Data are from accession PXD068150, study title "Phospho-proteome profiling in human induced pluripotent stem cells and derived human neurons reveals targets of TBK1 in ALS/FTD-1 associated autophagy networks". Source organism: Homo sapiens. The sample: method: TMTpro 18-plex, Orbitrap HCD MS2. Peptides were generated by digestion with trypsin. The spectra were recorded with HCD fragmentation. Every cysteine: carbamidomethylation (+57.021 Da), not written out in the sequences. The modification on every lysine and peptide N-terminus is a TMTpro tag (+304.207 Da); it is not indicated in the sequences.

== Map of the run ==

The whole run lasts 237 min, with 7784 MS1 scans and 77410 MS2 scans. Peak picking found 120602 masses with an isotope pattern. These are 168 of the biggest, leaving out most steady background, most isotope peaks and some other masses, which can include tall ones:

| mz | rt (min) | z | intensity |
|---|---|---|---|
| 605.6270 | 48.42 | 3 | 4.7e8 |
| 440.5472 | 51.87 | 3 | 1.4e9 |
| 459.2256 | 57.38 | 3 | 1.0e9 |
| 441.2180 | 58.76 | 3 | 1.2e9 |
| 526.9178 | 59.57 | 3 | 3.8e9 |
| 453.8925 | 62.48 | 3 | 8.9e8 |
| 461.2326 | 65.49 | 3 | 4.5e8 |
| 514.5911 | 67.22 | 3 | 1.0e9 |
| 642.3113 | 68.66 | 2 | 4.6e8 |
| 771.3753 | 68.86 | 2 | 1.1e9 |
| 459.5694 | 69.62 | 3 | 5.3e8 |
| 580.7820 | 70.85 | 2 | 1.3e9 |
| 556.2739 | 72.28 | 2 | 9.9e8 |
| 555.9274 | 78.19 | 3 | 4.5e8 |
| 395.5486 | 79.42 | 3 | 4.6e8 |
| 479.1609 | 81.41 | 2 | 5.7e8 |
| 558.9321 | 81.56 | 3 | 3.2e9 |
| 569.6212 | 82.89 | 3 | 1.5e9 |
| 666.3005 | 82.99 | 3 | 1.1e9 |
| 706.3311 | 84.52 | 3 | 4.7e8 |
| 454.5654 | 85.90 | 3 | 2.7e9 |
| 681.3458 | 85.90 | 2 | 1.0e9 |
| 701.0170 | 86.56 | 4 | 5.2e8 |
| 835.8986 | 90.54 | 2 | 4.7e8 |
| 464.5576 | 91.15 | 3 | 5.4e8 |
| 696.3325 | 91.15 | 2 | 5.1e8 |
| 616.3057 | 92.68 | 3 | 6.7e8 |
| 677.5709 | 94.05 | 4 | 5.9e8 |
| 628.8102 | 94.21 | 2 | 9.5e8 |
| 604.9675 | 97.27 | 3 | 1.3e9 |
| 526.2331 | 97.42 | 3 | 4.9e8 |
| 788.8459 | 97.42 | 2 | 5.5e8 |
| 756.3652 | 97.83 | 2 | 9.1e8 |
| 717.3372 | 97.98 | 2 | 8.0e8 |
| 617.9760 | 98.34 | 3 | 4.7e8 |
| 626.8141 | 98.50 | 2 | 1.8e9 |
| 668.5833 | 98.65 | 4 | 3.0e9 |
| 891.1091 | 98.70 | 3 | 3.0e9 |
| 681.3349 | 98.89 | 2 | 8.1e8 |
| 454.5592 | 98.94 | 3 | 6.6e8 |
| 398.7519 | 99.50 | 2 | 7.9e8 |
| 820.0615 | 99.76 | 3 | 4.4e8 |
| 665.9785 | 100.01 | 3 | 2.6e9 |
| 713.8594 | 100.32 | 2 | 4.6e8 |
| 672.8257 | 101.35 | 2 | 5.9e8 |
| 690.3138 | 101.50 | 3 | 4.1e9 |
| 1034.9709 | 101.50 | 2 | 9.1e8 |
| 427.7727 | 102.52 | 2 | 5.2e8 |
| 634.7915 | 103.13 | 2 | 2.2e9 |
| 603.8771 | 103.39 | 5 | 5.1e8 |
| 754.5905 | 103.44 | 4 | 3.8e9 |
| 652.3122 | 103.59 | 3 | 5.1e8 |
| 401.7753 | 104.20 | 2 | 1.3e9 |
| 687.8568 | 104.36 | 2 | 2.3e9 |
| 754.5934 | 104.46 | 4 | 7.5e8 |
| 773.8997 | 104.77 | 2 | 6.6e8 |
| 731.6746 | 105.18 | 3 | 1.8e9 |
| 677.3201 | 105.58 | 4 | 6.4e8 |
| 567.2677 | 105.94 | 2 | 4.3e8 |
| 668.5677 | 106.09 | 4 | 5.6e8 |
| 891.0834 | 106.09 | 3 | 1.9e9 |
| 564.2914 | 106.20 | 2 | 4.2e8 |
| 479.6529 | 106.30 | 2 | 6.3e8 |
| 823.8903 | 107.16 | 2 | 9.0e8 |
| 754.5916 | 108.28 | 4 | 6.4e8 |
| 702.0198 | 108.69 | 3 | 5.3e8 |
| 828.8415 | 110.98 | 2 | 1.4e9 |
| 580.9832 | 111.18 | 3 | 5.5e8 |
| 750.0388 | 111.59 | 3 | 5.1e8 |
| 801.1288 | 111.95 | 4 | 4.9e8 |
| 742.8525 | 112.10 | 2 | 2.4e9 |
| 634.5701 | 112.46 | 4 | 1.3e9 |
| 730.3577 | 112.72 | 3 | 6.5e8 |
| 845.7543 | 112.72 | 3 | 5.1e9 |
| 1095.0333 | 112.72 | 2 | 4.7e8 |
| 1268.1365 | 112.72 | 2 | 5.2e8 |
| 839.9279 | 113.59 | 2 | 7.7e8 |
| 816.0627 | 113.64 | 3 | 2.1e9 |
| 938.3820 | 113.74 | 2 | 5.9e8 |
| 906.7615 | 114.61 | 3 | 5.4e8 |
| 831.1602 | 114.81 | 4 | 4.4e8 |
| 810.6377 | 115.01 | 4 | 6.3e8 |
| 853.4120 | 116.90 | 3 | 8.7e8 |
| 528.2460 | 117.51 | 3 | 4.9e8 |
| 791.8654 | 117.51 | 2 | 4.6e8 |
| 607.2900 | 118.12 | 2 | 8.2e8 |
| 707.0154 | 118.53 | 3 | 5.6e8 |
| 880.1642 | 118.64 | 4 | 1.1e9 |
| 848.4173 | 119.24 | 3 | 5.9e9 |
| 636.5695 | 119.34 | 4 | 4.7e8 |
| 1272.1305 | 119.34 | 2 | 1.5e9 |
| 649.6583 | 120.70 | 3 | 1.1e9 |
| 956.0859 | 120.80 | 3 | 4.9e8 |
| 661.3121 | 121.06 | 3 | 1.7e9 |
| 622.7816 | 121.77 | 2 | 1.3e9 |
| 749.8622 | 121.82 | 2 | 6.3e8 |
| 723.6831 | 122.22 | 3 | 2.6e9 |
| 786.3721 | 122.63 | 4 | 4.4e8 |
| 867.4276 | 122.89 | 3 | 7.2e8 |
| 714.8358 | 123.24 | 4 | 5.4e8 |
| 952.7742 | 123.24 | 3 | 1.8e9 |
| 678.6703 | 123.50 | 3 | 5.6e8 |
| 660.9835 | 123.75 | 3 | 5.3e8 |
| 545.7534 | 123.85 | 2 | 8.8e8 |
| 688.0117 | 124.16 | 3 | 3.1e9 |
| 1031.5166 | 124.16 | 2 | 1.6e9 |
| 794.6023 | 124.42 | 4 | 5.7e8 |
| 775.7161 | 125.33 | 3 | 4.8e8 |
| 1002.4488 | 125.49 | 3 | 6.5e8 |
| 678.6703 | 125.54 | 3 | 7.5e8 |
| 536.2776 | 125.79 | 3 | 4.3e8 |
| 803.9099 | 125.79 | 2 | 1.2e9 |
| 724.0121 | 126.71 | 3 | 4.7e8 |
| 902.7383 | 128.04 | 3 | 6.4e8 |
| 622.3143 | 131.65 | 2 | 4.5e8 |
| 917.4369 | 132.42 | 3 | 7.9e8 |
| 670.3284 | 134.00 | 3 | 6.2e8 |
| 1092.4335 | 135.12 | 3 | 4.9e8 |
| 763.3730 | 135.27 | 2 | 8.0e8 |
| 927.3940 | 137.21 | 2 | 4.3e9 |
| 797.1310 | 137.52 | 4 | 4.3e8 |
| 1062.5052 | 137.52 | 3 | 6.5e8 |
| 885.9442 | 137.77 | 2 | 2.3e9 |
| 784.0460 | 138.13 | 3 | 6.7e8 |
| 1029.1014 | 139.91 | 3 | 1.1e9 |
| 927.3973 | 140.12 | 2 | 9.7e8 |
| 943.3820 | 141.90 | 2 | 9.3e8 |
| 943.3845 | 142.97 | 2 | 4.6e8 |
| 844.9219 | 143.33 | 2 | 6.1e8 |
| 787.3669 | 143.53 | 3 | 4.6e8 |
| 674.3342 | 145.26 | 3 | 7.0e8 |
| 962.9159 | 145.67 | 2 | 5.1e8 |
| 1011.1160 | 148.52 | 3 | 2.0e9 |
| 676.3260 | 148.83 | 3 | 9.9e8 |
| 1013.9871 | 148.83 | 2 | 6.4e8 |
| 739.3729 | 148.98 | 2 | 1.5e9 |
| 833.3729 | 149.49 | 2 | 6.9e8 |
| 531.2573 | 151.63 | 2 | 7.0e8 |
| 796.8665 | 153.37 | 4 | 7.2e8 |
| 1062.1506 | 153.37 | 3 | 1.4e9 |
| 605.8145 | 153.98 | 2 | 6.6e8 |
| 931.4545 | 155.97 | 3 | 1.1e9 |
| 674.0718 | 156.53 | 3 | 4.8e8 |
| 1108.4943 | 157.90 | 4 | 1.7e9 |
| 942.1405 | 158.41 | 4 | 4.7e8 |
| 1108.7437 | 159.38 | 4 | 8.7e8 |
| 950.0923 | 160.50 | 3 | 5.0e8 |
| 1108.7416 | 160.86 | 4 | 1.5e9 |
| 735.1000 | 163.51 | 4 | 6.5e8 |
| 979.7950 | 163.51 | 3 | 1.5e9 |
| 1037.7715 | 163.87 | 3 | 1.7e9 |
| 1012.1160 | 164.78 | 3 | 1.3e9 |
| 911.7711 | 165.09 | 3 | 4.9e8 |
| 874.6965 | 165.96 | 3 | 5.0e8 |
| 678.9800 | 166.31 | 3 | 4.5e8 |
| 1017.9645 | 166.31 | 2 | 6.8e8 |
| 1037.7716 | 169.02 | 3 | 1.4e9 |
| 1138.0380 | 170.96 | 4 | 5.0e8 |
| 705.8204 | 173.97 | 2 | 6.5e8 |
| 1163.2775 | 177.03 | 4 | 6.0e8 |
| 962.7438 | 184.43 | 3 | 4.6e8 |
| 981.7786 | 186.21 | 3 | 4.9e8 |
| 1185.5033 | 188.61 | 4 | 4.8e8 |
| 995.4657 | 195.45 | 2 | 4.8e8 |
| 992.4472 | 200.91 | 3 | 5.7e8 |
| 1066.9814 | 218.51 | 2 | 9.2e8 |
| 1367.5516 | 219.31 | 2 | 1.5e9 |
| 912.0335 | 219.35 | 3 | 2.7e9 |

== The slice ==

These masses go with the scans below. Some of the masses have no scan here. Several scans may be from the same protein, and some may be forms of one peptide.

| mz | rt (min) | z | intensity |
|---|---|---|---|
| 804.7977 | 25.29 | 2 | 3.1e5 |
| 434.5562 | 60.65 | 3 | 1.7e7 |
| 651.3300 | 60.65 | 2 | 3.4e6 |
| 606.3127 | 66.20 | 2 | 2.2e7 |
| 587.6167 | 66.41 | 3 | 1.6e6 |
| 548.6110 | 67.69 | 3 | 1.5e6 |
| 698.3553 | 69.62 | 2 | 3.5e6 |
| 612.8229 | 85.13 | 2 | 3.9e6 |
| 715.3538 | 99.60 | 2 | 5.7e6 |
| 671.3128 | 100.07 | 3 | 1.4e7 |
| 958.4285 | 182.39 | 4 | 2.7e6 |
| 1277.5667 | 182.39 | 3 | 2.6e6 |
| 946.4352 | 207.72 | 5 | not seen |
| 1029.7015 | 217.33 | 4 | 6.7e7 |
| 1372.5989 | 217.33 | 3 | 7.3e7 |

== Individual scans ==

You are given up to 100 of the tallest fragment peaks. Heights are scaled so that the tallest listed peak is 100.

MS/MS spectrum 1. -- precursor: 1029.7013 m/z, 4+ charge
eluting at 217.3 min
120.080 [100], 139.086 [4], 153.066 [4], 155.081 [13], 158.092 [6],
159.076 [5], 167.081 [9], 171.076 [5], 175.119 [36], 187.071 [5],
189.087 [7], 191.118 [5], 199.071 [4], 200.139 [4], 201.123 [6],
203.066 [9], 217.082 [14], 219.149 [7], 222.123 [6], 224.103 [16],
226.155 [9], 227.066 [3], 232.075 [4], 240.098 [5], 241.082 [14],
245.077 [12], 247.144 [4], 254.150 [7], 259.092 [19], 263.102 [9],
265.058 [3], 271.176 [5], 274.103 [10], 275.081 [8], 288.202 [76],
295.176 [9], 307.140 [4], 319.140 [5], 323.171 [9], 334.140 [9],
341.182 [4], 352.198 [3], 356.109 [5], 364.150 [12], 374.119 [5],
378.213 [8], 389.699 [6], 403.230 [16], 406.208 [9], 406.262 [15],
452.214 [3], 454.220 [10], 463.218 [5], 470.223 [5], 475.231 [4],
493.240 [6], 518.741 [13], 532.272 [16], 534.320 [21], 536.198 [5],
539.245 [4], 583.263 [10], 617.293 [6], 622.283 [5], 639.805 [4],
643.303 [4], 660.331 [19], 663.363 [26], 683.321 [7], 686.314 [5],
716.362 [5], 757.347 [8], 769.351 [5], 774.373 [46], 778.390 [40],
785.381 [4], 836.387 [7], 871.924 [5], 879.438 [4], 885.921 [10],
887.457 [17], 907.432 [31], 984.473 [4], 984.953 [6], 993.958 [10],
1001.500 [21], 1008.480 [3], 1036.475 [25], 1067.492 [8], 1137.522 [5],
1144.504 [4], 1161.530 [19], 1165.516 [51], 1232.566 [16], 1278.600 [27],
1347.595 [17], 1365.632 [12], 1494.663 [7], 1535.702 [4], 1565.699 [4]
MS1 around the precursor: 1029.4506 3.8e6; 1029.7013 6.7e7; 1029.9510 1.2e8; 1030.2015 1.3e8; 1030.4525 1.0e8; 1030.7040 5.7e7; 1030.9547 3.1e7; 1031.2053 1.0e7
Proposed peptide: TQEDEEEISTS(+79.97)PGVSEFVSDAFDACNLNQEDLR - favoured, 70%; alternatively TQEDEEEISTSPGVS(+79.97)EFVSDAFDACNLNQEDLR - outside chance, 10%; alternatively TQEDEEEISTSPGVSEFVS(+79.97)DAFDACNLNQEDLR - outside chance, 10%; alternatively TQEDEEEIST(+79.97)SPGVSEFVSDAFDACNLNQEDLR - outside chance, 5%
Fragment matches for the leading candidate:
- y1, 175.119
- y2, 288.202
- y3, 403.230
- y4, 532.272
- y5, 660.331
- y6, 774.373
- y7, 887.457
- y8, 1001.500
- y9, 1161.530
- y10, 1232.566
- y11, 1347.595
- y12, 1494.663
- y13, 1565.699
- b1, 406.262
- b2, 534.320
- b3, 663.363
- b4, 778.390
- b5, 907.432
- b6, 1036.475
- b7, 1165.516
- b8, 1278.600
- b9, 1365.632
- y1-NH3, 158.092
- y2-NH3, 271.176
- y5-NH3, 643.303
- y6-NH3, 757.347
- y8-NH3, 984.473
- y9-NH3, 1144.504
- b11-H3PO4, 1535.702
- a5, 879.438
- a6, 1008.480
- a7, 1137.522
- int PG, 155.081
- int DA-CO, 159.076
- int ST-H2O, 171.076
- int DA, 187.071
- int ST, 189.087
- int SE-H2O, 199.071
- int IS, 201.123
- int SD, 203.066
- int SE, 217.082
- int FV-CO, 219.149
- int ED-H2O, 227.066
- int AC, 232.075
- int EE-H2O, 241.082
- int ED, 245.077
- int FV, 247.144
- int PGV, 254.150
- int EE, 259.092
- int FD, 263.102
- int S(+79.97)P, 265.058
- int SDA, 274.103
- int CN, 275.081
- int DAF, 334.140
- int PGVS, 341.182
- int EDE-H2O, 356.109
- int SEF, 364.150
- int EDE, 374.119
- int VSEF, 463.218
- int PGVSE, 470.223
- int PGVSEF, 617.293
- F immonium, 120.080

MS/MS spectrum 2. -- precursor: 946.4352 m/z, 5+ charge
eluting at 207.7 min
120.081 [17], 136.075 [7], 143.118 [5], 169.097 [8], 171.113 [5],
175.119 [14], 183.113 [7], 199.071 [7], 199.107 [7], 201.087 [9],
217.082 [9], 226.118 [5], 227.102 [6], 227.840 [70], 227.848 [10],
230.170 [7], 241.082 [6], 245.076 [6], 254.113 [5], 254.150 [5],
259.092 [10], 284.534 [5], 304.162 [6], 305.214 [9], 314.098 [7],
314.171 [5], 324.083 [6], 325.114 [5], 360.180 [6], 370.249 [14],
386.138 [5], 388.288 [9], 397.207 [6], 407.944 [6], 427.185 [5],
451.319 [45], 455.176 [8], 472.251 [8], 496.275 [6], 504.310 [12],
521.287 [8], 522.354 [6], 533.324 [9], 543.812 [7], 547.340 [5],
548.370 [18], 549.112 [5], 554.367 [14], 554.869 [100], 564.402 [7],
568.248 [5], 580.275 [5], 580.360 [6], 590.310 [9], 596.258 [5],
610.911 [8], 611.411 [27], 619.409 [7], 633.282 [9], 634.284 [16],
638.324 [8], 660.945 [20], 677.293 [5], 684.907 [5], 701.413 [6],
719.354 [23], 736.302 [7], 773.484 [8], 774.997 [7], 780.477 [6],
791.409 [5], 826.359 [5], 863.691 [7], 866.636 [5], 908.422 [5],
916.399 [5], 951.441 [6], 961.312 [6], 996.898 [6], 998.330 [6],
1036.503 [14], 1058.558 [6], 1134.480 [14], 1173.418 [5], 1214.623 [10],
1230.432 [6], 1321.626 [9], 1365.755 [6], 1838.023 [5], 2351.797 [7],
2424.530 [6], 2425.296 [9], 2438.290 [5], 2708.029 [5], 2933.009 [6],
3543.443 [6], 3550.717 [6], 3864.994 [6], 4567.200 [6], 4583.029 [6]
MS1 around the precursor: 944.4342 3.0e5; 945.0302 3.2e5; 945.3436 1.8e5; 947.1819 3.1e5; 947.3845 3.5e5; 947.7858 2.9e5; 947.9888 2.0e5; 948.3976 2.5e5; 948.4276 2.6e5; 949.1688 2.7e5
Proposed peptide: unidentified

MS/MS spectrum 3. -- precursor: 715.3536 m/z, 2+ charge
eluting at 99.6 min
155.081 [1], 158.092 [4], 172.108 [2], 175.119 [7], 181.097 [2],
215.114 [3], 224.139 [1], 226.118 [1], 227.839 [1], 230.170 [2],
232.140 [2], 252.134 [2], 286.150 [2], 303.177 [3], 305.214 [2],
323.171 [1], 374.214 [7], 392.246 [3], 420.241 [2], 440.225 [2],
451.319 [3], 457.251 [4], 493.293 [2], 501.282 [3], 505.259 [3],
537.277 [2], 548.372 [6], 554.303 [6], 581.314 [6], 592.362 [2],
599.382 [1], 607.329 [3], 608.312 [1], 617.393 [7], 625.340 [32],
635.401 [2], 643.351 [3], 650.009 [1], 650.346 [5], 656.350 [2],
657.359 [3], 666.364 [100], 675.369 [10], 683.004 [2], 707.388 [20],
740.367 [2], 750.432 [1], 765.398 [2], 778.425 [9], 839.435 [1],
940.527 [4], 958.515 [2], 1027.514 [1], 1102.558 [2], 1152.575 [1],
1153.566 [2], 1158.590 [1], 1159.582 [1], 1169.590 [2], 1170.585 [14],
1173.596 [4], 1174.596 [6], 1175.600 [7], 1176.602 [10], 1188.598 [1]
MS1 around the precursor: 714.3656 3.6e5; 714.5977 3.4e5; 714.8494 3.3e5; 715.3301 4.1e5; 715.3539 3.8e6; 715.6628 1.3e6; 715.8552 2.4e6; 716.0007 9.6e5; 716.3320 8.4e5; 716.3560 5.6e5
Proposed peptide: STVDAPT(+79.97)AAGR - secure, 99%
Fragment matches:
- y1, 175.119
- y2, 232.140
- y3, 303.177
- y4, 374.214
- b1, 392.246
- b2, 493.293
- b3, 592.362
- b4, 707.388
- b5, 778.425
- y1-NH3, 158.092
- y2-NH3, 215.114
- y3-NH3, 286.150
- y5-H3PO4, 457.251
- y6-H3PO4, 554.303
- y7-H3PO4, 625.340
- y8-H3PO4, 740.367
- y9-H3PO4, 839.435
- b7-H3PO4, 958.515
- a5, 750.432
- precursor-H3PO4^2, 666.364
- whole tag, 305.214

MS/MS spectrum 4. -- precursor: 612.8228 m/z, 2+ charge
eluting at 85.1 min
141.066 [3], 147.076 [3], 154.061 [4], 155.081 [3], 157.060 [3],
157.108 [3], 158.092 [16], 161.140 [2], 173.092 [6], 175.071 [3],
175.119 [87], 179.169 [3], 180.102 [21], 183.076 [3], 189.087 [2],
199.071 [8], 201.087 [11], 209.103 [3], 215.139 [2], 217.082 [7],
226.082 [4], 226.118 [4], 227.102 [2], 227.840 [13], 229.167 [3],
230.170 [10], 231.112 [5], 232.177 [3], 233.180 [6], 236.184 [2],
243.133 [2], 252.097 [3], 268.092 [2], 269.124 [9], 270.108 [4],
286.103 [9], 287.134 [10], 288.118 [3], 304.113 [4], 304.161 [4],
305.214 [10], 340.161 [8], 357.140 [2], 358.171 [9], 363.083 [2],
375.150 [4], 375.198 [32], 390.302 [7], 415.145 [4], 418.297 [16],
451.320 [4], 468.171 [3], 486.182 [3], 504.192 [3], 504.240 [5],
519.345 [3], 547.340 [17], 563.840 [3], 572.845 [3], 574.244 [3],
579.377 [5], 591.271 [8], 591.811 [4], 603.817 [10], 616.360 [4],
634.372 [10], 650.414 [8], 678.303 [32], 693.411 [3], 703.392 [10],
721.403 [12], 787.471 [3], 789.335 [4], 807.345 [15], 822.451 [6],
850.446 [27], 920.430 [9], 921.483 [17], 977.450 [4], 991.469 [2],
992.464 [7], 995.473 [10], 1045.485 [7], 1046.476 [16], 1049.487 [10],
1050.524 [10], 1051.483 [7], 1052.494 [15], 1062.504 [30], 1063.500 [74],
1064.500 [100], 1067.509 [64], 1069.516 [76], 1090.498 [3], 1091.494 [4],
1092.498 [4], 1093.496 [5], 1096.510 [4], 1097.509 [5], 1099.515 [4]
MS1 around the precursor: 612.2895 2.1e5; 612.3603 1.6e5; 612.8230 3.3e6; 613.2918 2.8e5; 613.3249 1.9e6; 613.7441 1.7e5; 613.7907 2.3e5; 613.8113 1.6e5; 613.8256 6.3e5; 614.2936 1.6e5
Proposed peptide: LESSEAER - secure, 99%
Fragment matches:
- y1, 175.119
- y2, 304.161
- y3, 375.198
- y4, 504.240
- y5, 591.271
- y6, 678.303
- y7, 807.345
- b1, 418.297
- b2, 547.340
- b3, 634.372
- b4, 721.403
- b5, 850.446
- b6, 921.483
- b7, 1050.524
- y1-H2O, 157.108
- y1-NH3, 158.092
- y2-NH3, 287.134
- y3-NH3, 358.171
- y5-NH3, 574.244
- y7-H2O, 789.335
- b3-H2O, 616.360
- b4-H2O, 703.392
- a1, 390.302
- a2, 519.345
- a4, 693.411
- a5, 822.451
- precursor-H2O^2, 603.817
- int SEA-H2O, 270.108
- int ESS-H2O, 286.103
- int SEA, 288.118
- int ESS, 304.113
- int SSEA, 375.150
- whole tag, 305.214

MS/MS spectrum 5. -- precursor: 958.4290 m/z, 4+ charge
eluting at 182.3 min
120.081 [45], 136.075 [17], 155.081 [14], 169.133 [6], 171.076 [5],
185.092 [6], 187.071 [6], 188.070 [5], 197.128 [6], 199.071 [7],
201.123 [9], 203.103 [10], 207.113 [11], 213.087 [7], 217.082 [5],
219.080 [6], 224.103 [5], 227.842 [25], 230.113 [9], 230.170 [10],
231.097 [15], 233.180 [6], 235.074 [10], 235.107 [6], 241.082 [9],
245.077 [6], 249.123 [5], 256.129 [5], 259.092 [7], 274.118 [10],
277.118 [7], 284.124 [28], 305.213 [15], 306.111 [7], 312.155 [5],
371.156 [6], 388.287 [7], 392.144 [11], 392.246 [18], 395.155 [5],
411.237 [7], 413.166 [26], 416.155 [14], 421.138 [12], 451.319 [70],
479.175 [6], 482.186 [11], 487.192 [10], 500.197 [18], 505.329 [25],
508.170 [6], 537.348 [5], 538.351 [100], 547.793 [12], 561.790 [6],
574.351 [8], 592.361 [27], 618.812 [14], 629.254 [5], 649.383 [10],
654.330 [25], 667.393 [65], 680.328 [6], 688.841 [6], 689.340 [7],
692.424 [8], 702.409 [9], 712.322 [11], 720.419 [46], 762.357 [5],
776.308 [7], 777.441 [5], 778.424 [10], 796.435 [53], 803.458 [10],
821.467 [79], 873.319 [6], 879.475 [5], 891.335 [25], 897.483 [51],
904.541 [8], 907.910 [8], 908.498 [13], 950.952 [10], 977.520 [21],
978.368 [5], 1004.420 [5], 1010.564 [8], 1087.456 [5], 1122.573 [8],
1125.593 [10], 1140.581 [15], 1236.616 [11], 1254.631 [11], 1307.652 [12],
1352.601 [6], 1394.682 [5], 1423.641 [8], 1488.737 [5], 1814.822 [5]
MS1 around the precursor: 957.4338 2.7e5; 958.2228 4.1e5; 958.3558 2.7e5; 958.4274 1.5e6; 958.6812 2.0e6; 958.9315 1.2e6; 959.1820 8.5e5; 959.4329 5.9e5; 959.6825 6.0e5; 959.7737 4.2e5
Proposed peptide: SLSQTSS(+79.97)YNASM(+15.99)ADSPGEESFEDLTEESK - probable, 95%
Fragment matches:
- y1, 451.319
- y2, 538.351
- y3, 667.393
- y4, 796.435
- y5, 897.483
- y6, 1010.564
- y7, 1125.593
- y8, 1254.631
- y10, 1488.737
- y14^2, 950.952
- b1, 392.246
- b2, 505.329
- b3, 592.361
- b4, 720.419
- b5, 821.467
- b6, 908.498
- b9, 1352.601
- b10, 1423.641
- y3-H2O, 649.383
- y4-H2O, 778.424
- y5-H2O, 879.475
- y8-H2O, 1236.616
- y8-H2O^2, 618.812
- b3-H2O, 574.351
- b4-H2O, 702.409
- b5-H2O, 803.458
- b7-H3PO4, 977.520
- b8-H3PO4, 1140.581
- a4, 692.424
- int PG, 155.081
- int SP, 185.092
- int AD, 187.071
- int ES-H2O, 199.071
- int LS, 201.123
- int TE-CO, 203.103
- int SF-CO, 207.113
- int TE-H2O, 213.087
- int ES, 217.082
- int M(+15.99)A, 219.080
- int QT, 230.113
- int TE, 231.097
- int SM(+15.99), 235.074
- int SF, 235.107
- int EE-H2O, 241.082
- int ED, 245.077
- int FE-CO, 249.123
- int EE, 259.092
- int FE, 277.118
- int PGE, 284.124
- int ASM(+15.99), 306.111
- int ADSP, 371.156
- int FED, 392.144
- int PGEE, 413.166
- int SM(+15.99)AD, 421.138
- int SFED, 479.175
- int PGEES, 500.197
- F immonium, 120.081
- Y immonium, 136.075
- whole tag, 305.213

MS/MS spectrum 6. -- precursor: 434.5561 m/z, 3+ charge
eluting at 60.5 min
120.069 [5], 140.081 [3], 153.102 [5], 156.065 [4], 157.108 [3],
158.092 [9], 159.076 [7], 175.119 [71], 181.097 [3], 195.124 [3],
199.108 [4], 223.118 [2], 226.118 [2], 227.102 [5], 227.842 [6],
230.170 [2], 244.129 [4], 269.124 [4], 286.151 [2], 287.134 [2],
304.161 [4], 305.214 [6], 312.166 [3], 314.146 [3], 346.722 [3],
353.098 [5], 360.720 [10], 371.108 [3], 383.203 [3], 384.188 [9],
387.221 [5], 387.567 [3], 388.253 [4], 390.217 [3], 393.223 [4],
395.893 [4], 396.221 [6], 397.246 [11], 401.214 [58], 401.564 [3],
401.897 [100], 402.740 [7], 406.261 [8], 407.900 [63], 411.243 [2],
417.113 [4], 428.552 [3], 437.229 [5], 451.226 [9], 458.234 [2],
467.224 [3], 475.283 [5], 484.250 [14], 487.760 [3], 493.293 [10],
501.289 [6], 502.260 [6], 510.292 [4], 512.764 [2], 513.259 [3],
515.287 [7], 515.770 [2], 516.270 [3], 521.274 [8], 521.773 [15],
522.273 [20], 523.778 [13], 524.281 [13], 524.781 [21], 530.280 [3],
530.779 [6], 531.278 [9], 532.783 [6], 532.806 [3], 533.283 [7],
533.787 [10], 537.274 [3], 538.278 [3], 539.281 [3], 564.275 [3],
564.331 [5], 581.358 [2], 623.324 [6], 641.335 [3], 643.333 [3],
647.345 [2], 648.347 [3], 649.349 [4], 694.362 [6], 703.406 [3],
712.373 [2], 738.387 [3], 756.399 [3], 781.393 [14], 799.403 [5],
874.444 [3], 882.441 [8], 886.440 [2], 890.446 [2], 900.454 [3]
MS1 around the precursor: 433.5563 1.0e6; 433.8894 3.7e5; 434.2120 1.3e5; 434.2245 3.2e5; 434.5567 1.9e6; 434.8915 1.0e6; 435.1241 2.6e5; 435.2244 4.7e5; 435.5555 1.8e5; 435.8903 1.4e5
Proposed peptide: TSART(+79.97)PER - secure, 99%
Fragment matches:
- y1, 175.119
- y2, 304.161
- y3, 401.214
- b1, 406.261
- b2, 493.293
- b3, 564.331
- b4^2, 360.720
- b5^2, 451.226
- b7^2, 564.275
- y1-H2O, 157.108
- y1-NH3, 158.092
- y2-H2O, 286.151
- y2-NH3, 287.134
- y3-H2O, 383.203
- y3-NH3, 384.188
- y4-H3PO4, 484.250
- b2-H2O, 475.283
- b4-NH3, 703.406
- b7-H3PO4^2, 515.287
- precursor-H3PO4^3, 401.897
- precursor-H2O^3, 428.552
- int SA, 159.076
- int PE-CO, 199.108
- int PE, 227.102
- whole tag, 305.214

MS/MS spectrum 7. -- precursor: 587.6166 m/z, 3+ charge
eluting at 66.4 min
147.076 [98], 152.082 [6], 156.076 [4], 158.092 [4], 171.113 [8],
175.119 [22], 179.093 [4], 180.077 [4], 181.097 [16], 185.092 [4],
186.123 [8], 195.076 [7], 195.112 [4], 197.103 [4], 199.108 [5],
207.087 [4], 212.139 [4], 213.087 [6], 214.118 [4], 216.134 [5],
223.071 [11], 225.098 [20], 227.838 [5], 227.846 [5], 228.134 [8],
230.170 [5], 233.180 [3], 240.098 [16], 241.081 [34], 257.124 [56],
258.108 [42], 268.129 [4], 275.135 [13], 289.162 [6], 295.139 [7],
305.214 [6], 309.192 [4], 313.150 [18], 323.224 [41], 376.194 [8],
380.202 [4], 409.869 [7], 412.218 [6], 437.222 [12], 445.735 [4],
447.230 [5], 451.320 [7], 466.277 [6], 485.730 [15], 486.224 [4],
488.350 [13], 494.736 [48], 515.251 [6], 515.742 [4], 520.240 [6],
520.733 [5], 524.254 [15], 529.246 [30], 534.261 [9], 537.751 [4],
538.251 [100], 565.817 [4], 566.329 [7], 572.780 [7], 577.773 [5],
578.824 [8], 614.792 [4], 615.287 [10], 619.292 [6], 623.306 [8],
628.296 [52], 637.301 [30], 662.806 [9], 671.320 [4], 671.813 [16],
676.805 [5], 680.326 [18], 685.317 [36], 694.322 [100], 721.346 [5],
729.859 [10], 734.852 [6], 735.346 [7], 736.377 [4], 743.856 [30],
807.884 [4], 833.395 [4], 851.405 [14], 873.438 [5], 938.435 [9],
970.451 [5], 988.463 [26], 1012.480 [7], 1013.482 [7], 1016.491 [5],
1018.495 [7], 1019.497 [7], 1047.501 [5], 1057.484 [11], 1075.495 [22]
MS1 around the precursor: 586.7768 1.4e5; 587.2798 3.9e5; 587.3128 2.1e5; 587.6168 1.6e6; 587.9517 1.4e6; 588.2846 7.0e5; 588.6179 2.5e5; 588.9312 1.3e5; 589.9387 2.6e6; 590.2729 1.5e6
Proposed peptide: HSTENDSPTNVQQ - secure, 99%
Fragment matches:
- y1, 147.076
- y2, 275.135
- b4^2, 380.202
- b5, 873.438
- b5^2, 437.222
- b6, 988.463
- b6^2, 494.736
- b7, 1075.495
- b7^2, 538.251
- b9^2, 637.301
- b10^2, 694.322
- b11^2, 743.856
- b12^2, 807.884
- y2-H2O, 257.124
- y2-NH3, 258.108
- b6-H2O, 970.451
- b6-H2O^2, 485.730
- b6-NH3^2, 486.224
- b7-H2O, 1057.484
- b7-H2O^2, 529.246
- b8-H2O^2, 577.773
- b9-H2O^2, 628.296
- b10-H2O^2, 685.317
- b11-H2O^2, 734.852
- b11-NH3^2, 735.346
- a7, 1047.501
- int PT-CO, 171.113
- int PT-H2O, 181.097
- int SP, 185.092
- int NV-CO, 186.123
- int PT, 199.108
- int NV, 214.118
- int VQ, 228.134
- int PTN-H2O, 295.139
- int PTN, 313.150
- int PTNV, 412.218
- whole tag, 305.214

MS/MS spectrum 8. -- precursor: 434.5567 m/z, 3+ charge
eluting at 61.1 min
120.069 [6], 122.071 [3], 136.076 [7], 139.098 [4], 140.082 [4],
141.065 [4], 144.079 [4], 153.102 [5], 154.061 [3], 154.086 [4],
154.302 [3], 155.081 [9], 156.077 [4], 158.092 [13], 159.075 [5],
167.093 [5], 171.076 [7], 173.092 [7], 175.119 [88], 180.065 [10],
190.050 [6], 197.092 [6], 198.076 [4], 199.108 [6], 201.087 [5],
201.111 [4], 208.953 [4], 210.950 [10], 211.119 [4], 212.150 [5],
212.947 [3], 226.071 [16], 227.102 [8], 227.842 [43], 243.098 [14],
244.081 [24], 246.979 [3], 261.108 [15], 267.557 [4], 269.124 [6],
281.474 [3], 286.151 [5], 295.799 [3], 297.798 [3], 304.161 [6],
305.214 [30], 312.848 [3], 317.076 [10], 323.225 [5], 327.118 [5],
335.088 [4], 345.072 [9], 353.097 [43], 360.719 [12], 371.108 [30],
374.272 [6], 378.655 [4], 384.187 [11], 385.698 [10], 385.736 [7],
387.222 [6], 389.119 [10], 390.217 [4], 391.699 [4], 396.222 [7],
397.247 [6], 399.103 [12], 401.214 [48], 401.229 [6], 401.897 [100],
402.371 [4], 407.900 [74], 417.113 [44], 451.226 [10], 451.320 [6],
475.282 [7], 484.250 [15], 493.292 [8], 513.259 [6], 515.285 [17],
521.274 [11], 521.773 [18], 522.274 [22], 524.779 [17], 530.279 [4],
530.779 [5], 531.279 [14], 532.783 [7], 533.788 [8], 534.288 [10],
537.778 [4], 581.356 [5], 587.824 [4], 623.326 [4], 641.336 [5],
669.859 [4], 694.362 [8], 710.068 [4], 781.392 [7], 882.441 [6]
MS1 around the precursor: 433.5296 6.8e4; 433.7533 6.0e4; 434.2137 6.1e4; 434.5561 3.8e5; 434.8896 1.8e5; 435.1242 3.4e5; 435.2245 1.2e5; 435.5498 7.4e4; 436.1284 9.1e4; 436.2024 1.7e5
Same precursor as scan 6. The peaks in common include that scan's b2, b4^2, b5^2, y1, y2 and y3.
Proposed peptide: TSART(+79.97)PER - probable, 95%
Fragment matches:
- y1, 175.119
- y2, 304.161
- y3, 401.214
- y3^2, 201.111
- b2, 493.292
- b4^2, 360.719
- b5^2, 451.226
- y1-NH3, 158.092
- y2-H2O, 286.151
- y3-NH3, 384.187
- y4-H3PO4, 484.250
- b2-H2O, 475.282
- b7-H3PO4^2, 515.285
- precursor-H3PO4^3, 401.897
- whole tag, 305.214

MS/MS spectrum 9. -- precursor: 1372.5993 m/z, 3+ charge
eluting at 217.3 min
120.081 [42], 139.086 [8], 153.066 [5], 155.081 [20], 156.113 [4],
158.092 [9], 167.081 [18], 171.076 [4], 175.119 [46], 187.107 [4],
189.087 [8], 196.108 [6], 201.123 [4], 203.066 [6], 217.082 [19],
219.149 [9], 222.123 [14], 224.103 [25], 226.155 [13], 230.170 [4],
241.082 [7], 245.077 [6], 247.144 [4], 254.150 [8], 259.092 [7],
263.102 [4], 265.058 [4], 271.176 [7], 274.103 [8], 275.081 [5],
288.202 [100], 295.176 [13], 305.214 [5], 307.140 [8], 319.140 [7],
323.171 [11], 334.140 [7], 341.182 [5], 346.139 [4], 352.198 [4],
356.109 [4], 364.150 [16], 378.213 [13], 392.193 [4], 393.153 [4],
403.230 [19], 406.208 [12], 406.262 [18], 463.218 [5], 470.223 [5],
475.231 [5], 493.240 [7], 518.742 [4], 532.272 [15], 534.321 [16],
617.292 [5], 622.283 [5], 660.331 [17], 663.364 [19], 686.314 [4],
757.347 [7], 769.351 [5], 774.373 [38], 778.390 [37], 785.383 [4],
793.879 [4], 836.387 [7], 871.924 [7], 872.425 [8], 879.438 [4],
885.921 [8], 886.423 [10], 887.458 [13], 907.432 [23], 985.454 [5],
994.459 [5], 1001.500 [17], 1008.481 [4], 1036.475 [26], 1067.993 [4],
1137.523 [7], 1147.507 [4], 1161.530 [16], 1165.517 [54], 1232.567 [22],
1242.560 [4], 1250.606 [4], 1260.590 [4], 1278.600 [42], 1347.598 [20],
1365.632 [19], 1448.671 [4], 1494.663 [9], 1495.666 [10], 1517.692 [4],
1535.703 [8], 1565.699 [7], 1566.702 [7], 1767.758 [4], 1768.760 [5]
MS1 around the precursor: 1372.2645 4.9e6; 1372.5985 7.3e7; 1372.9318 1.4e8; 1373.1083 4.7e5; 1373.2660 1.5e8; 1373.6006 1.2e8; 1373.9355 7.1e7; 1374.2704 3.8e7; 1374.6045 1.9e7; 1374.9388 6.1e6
Proposed peptide: TQEDEEEISTS(+79.97)PGVSEFVSDAFDACNLNQEDLR - favoured, 75%; alternatively TQEDEEEISTSPGVS(+79.97)EFVSDAFDACNLNQEDLR - outside chance, 15%; alternatively TQEDEEEIST(+79.97)SPGVSEFVSDAFDACNLNQEDLR - outside chance, 10%
Fragment matches for the leading candidate:
- y1, 175.119
- y2, 288.202
- y3, 403.230
- y4, 532.272
- y5, 660.331
- y6, 774.373
- y7, 887.458
- y8, 1001.500
- y9, 1161.530
- y10, 1232.567
- y11, 1347.598
- y12, 1494.663
- y13, 1565.699
- y15, 1767.758
- b1, 406.262
- b2, 534.321
- b3, 663.364
- b4, 778.390
- b5, 907.432
- b6, 1036.475
- b7, 1165.517
- b8, 1278.600
- b9, 1365.632
- y1-NH3, 158.092
- y2-NH3, 271.176
- y6-NH3, 757.347
- b7-H2O, 1147.507
- b8-H2O, 1260.590
- b10-H2O, 1448.671
- b11-H3PO4, 1535.703
- a5, 879.438
- a6, 1008.481
- a7, 1137.523
- a8, 1250.606
- int PG, 155.081
- int ST-H2O, 171.076
- int VS, 187.107
- int ST, 189.087
- int IS, 201.123
- int SD, 203.066
- int SE, 217.082
- int FV-CO, 219.149
- int EE-H2O, 241.082
- int ED, 245.077
- int FV, 247.144
- int PGV, 254.150
- int EE, 259.092
- int FD, 263.102
- int S(+79.97)P, 265.058
- int SDA, 274.103
- int CN, 275.081
- int DAF, 334.140
- int PGVS, 341.182
- int SEF-H2O, 346.139
- int SEF, 364.150
- int VSEF, 463.218
- int PGVSE, 470.223
- int PGVSEF, 617.292
- F immonium, 120.081
- whole tag, 305.214
- y12 13C, 1495.666
- y13 13C, 1566.702
- y15 13C, 1768.760

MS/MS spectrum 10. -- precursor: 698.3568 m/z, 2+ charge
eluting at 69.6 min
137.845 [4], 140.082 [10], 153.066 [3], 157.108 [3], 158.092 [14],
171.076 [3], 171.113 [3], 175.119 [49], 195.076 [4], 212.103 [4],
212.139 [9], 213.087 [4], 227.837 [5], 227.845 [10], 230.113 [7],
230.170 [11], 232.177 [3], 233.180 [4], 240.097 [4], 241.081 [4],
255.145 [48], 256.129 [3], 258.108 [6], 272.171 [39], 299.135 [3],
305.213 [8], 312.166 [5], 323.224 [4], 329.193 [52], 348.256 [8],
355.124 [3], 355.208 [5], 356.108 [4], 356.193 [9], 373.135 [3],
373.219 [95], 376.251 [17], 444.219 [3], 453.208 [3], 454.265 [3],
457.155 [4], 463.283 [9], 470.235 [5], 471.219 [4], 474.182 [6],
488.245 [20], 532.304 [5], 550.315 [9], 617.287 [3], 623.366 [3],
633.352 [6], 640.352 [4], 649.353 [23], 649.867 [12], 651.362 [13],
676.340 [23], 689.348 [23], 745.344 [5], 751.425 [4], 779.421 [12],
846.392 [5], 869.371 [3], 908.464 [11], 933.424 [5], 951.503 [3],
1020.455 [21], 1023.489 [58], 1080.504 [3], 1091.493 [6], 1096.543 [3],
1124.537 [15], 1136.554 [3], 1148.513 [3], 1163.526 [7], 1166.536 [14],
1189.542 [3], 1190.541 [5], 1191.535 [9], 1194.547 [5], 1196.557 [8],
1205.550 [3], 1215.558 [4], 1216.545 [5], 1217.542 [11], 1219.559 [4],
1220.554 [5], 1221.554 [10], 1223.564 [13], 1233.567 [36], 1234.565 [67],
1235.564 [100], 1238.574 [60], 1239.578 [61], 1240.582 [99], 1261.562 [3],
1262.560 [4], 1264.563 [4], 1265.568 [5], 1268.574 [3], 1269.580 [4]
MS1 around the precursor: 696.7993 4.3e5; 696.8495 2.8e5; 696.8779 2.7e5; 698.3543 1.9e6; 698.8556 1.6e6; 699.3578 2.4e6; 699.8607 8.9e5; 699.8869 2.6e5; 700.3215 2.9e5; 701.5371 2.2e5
Proposed peptide: ASSTQEDTPR - secure, 99%
Fragment matches:
- y1, 175.119
- y2, 272.171
- y3, 373.219
- y4, 488.245
- y5, 617.287
- y6, 745.344
- y7, 846.392
- y8, 933.424
- y9, 1020.455
- b1, 376.251
- b2, 463.283
- b3, 550.315
- b4, 651.362
- b5, 779.421
- b6, 908.464
- b7, 1023.489
- b8, 1124.537
- y1-H2O, 157.108
- y1-NH3, 158.092
- y2-NH3, 255.145
- y3-H2O, 355.208
- y3-NH3, 356.193
- y4-H2O, 470.235
- y4-NH3, 471.219
- b3-H2O, 532.304
- b4-H2O, 633.352
- a1, 348.256
- a4, 623.366
- a5, 751.425
- a8, 1096.543
- precursor-H2O^2, 689.348
- int QED-H2O, 355.124
- int QED, 373.135
- int TQED, 474.182
- whole tag, 305.213

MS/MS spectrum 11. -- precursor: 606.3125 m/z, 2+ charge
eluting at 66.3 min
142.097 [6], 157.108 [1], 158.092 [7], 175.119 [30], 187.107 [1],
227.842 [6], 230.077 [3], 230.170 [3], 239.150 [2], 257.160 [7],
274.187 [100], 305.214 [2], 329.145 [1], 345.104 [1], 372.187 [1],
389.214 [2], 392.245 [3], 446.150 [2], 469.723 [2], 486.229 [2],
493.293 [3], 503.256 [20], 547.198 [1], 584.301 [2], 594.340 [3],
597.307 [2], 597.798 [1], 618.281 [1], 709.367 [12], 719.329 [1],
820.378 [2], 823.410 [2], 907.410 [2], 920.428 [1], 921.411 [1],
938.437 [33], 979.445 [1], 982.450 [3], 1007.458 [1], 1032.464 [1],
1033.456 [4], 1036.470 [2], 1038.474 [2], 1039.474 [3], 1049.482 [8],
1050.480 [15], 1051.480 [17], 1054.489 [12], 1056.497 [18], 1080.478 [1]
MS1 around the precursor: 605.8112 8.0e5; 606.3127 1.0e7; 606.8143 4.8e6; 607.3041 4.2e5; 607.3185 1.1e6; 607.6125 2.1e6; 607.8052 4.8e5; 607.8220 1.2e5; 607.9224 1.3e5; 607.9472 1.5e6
Proposed peptide: STTDNDVR - secure, 99%
Fragment matches:
- y1, 175.119
- y2, 274.187
- y3, 389.214
- y4, 503.256
- y5, 618.281
- y6, 719.329
- y7, 820.378
- b1, 392.245
- b2, 493.293
- b3, 594.340
- b4, 709.367
- b5, 823.410
- b6, 938.437
- y1-H2O, 157.108
- y1-NH3, 158.092
- y2-NH3, 257.160
- y3-NH3, 372.187
- y4-NH3, 486.229
- b6-H2O, 920.428
- b6-NH3, 921.411
- precursor-H2O^2, 597.307
- precursor-NH3^2, 597.798
- int DN, 230.077
- int NDV, 329.145
- int DND, 345.104
- int TDND, 446.150
- whole tag, 305.214

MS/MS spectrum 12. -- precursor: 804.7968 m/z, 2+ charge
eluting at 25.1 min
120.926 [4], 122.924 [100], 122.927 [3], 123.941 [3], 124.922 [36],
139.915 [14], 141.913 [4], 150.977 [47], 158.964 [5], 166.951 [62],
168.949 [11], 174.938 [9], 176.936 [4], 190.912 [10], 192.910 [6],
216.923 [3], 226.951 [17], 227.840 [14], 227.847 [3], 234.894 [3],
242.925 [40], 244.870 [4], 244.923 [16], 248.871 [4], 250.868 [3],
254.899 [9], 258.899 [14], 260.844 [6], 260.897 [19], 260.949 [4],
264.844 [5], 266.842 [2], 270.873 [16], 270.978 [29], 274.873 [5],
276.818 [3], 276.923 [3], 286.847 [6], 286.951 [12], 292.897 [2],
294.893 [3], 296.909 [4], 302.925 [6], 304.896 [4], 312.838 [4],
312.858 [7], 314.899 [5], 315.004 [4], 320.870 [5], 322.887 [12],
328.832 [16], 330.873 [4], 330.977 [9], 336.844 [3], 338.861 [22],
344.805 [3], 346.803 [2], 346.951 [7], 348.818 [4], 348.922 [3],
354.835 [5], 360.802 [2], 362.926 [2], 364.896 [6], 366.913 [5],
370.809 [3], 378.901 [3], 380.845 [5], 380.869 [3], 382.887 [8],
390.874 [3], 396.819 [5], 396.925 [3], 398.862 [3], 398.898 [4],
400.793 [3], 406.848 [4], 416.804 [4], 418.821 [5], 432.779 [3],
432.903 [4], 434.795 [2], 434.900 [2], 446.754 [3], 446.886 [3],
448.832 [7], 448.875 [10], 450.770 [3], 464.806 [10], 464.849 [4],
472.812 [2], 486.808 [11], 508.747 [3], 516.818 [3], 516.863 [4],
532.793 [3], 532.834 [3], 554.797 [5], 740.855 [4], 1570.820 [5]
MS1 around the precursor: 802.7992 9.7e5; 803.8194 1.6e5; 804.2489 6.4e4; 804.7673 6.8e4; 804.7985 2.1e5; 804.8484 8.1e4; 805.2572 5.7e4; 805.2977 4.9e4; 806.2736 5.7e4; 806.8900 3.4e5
Proposed peptide: no confident match

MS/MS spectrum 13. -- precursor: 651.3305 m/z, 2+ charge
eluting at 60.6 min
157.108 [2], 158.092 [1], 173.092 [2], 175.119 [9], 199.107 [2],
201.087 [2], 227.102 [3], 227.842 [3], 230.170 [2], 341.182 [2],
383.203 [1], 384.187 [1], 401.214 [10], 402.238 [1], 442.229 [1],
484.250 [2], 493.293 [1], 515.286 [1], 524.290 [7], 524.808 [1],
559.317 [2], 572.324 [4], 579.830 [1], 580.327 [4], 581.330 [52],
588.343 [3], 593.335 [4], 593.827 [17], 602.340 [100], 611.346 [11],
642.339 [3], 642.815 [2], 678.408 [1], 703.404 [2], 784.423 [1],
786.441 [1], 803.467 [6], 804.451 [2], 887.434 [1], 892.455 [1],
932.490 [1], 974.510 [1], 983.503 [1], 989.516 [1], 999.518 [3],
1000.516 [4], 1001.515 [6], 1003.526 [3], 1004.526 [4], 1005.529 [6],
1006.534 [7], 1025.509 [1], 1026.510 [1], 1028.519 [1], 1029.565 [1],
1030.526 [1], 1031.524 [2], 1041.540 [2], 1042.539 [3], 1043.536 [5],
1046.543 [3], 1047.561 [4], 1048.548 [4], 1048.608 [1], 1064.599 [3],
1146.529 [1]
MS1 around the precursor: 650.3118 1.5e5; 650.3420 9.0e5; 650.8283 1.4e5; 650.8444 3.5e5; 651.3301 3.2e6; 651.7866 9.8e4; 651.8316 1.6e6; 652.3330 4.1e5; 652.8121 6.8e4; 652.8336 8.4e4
Same neutral mass as scan 6, in a different charge state and at about the same time. The peaks in common include scan 6's b2, y1 and y3.
Proposed peptide: TSART(+79.97)PER - secure, 98%
Fragment matches:
- y1, 175.119
- y3, 401.214
- b2, 493.293
- y1-H2O, 157.108
- y1-NH3, 158.092
- y3-H2O, 383.203
- y3-NH3, 384.187
- y4-H3PO4, 484.250
- b4-NH3, 703.404
- b5-H3PO4, 803.467
- b5-H3PO4^2, 402.238
- b5-H2O^2, 442.229
- b7-H3PO4, 1029.565
- b7-H3PO4^2, 515.286
- precursor-H3PO4^2, 602.340
- precursor-NH3^2, 642.815
- int PE-CO, 199.107
- int PE, 227.102

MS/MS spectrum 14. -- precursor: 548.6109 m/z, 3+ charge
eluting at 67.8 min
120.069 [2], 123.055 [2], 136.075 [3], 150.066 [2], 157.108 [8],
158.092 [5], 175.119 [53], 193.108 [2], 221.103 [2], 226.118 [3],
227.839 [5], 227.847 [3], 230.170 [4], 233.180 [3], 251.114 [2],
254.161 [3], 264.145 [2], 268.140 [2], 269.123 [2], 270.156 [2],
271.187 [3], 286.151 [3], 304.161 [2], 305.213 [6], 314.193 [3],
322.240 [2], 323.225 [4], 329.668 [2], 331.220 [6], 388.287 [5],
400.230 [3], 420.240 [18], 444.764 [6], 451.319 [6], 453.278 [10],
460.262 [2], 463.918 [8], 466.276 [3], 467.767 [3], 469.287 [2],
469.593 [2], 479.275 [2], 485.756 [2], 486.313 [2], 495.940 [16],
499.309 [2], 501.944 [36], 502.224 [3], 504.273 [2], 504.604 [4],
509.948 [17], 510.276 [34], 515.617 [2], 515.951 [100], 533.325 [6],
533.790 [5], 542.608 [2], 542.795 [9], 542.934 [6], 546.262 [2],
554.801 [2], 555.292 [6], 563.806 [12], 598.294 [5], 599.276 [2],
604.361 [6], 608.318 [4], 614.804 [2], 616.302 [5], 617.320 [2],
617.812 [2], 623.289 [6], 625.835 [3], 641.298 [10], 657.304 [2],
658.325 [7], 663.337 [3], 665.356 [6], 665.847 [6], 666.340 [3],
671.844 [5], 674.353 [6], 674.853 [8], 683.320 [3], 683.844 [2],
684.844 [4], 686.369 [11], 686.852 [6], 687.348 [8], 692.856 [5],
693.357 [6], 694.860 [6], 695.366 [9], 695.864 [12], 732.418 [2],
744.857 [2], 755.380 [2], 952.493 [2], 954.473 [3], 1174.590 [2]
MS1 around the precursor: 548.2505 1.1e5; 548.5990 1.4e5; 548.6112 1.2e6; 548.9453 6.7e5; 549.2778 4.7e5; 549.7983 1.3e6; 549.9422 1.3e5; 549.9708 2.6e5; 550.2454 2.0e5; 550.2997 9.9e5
Proposed peptide: DLAQRS(+79.97)EERR - secure, 99%
Fragment matches:
- y1, 175.119
- y2, 331.220
- y3, 460.262
- b1, 420.240
- b2, 533.325
- b3, 604.361
- b4, 732.418
- b5^2, 444.764
- b8^2, 657.304
- y1-H2O, 157.108
- y1-NH3, 158.092
- y2-NH3, 314.193
- y4-H2O^2, 286.151
- y5-H3PO4, 658.325
- y5-H3PO4^2, 329.668
- y9-H3PO4^2, 563.806
- b6-H3PO4^2, 479.275
- b8-H3PO4^2, 608.318
- b9-H3PO4^2, 686.369
- precursor-H3PO4^3, 515.951
- precursor-H2O^3, 542.608
- precursor-NH3^3, 542.934
- int LAQR, 469.287
- whole tag, 305.213

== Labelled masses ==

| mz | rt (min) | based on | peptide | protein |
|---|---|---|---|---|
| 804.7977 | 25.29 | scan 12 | no label | - |
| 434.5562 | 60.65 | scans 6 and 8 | TSART(+79.97)PER | TRIOBP |
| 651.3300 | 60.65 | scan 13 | TSART(+79.97)PER | TRIOBP |
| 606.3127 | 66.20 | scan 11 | STTDNDVR | RAI14 |
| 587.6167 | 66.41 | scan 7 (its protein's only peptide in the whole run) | HSTENDSPTNVQQ | FNTA (rests on one peptide) |
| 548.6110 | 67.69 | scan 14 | DLAQRS(+79.97)EERR | TRIOBP |
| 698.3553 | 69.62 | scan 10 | ASSTQEDTPR | TRIOBP |
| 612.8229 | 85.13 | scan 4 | LESSEAER | RAI14 |
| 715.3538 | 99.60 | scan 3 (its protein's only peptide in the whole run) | STVDAPT(+79.97)AAGR | CCT7 (rests on one peptide) |
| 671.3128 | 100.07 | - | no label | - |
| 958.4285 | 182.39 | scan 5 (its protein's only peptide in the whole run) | SLSQTSS(+79.97)YNASM(+15.99)ADSPGEESFEDLTEESK | NSMAF (rests on one peptide) |
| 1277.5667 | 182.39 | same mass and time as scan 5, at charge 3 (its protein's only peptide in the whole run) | SLSQTSS(+79.97)YNASM(+15.99)ADSPGEESFEDLTEESK | NSMAF (rests on one peptide) |
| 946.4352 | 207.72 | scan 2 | no label | - |
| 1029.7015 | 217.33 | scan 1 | TQEDEEEISTS(+79.97)PGVSEFVSDAFDACNLNQEDLR (site uncertain) | SYAP1 |
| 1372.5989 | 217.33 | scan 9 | TQEDEEEISTS(+79.97)PGVSEFVSDAFDACNLNQEDLR (site uncertain) | SYAP1 |

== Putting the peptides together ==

- Scans 4 and 11: 2 peptides of Ankycorbin (RAI14, Q9P0K7). These scans cover residues 423-430 and 445-452 of its 980 residues.
- Scans 6, 8, 10, 13 and 14: 3 peptides of TRIO and F-actin-binding protein (TRIOBP, Q9H2D6). These scans cover residues 312-321, 1398-1405 and 1978-1987 of its 2365 residues.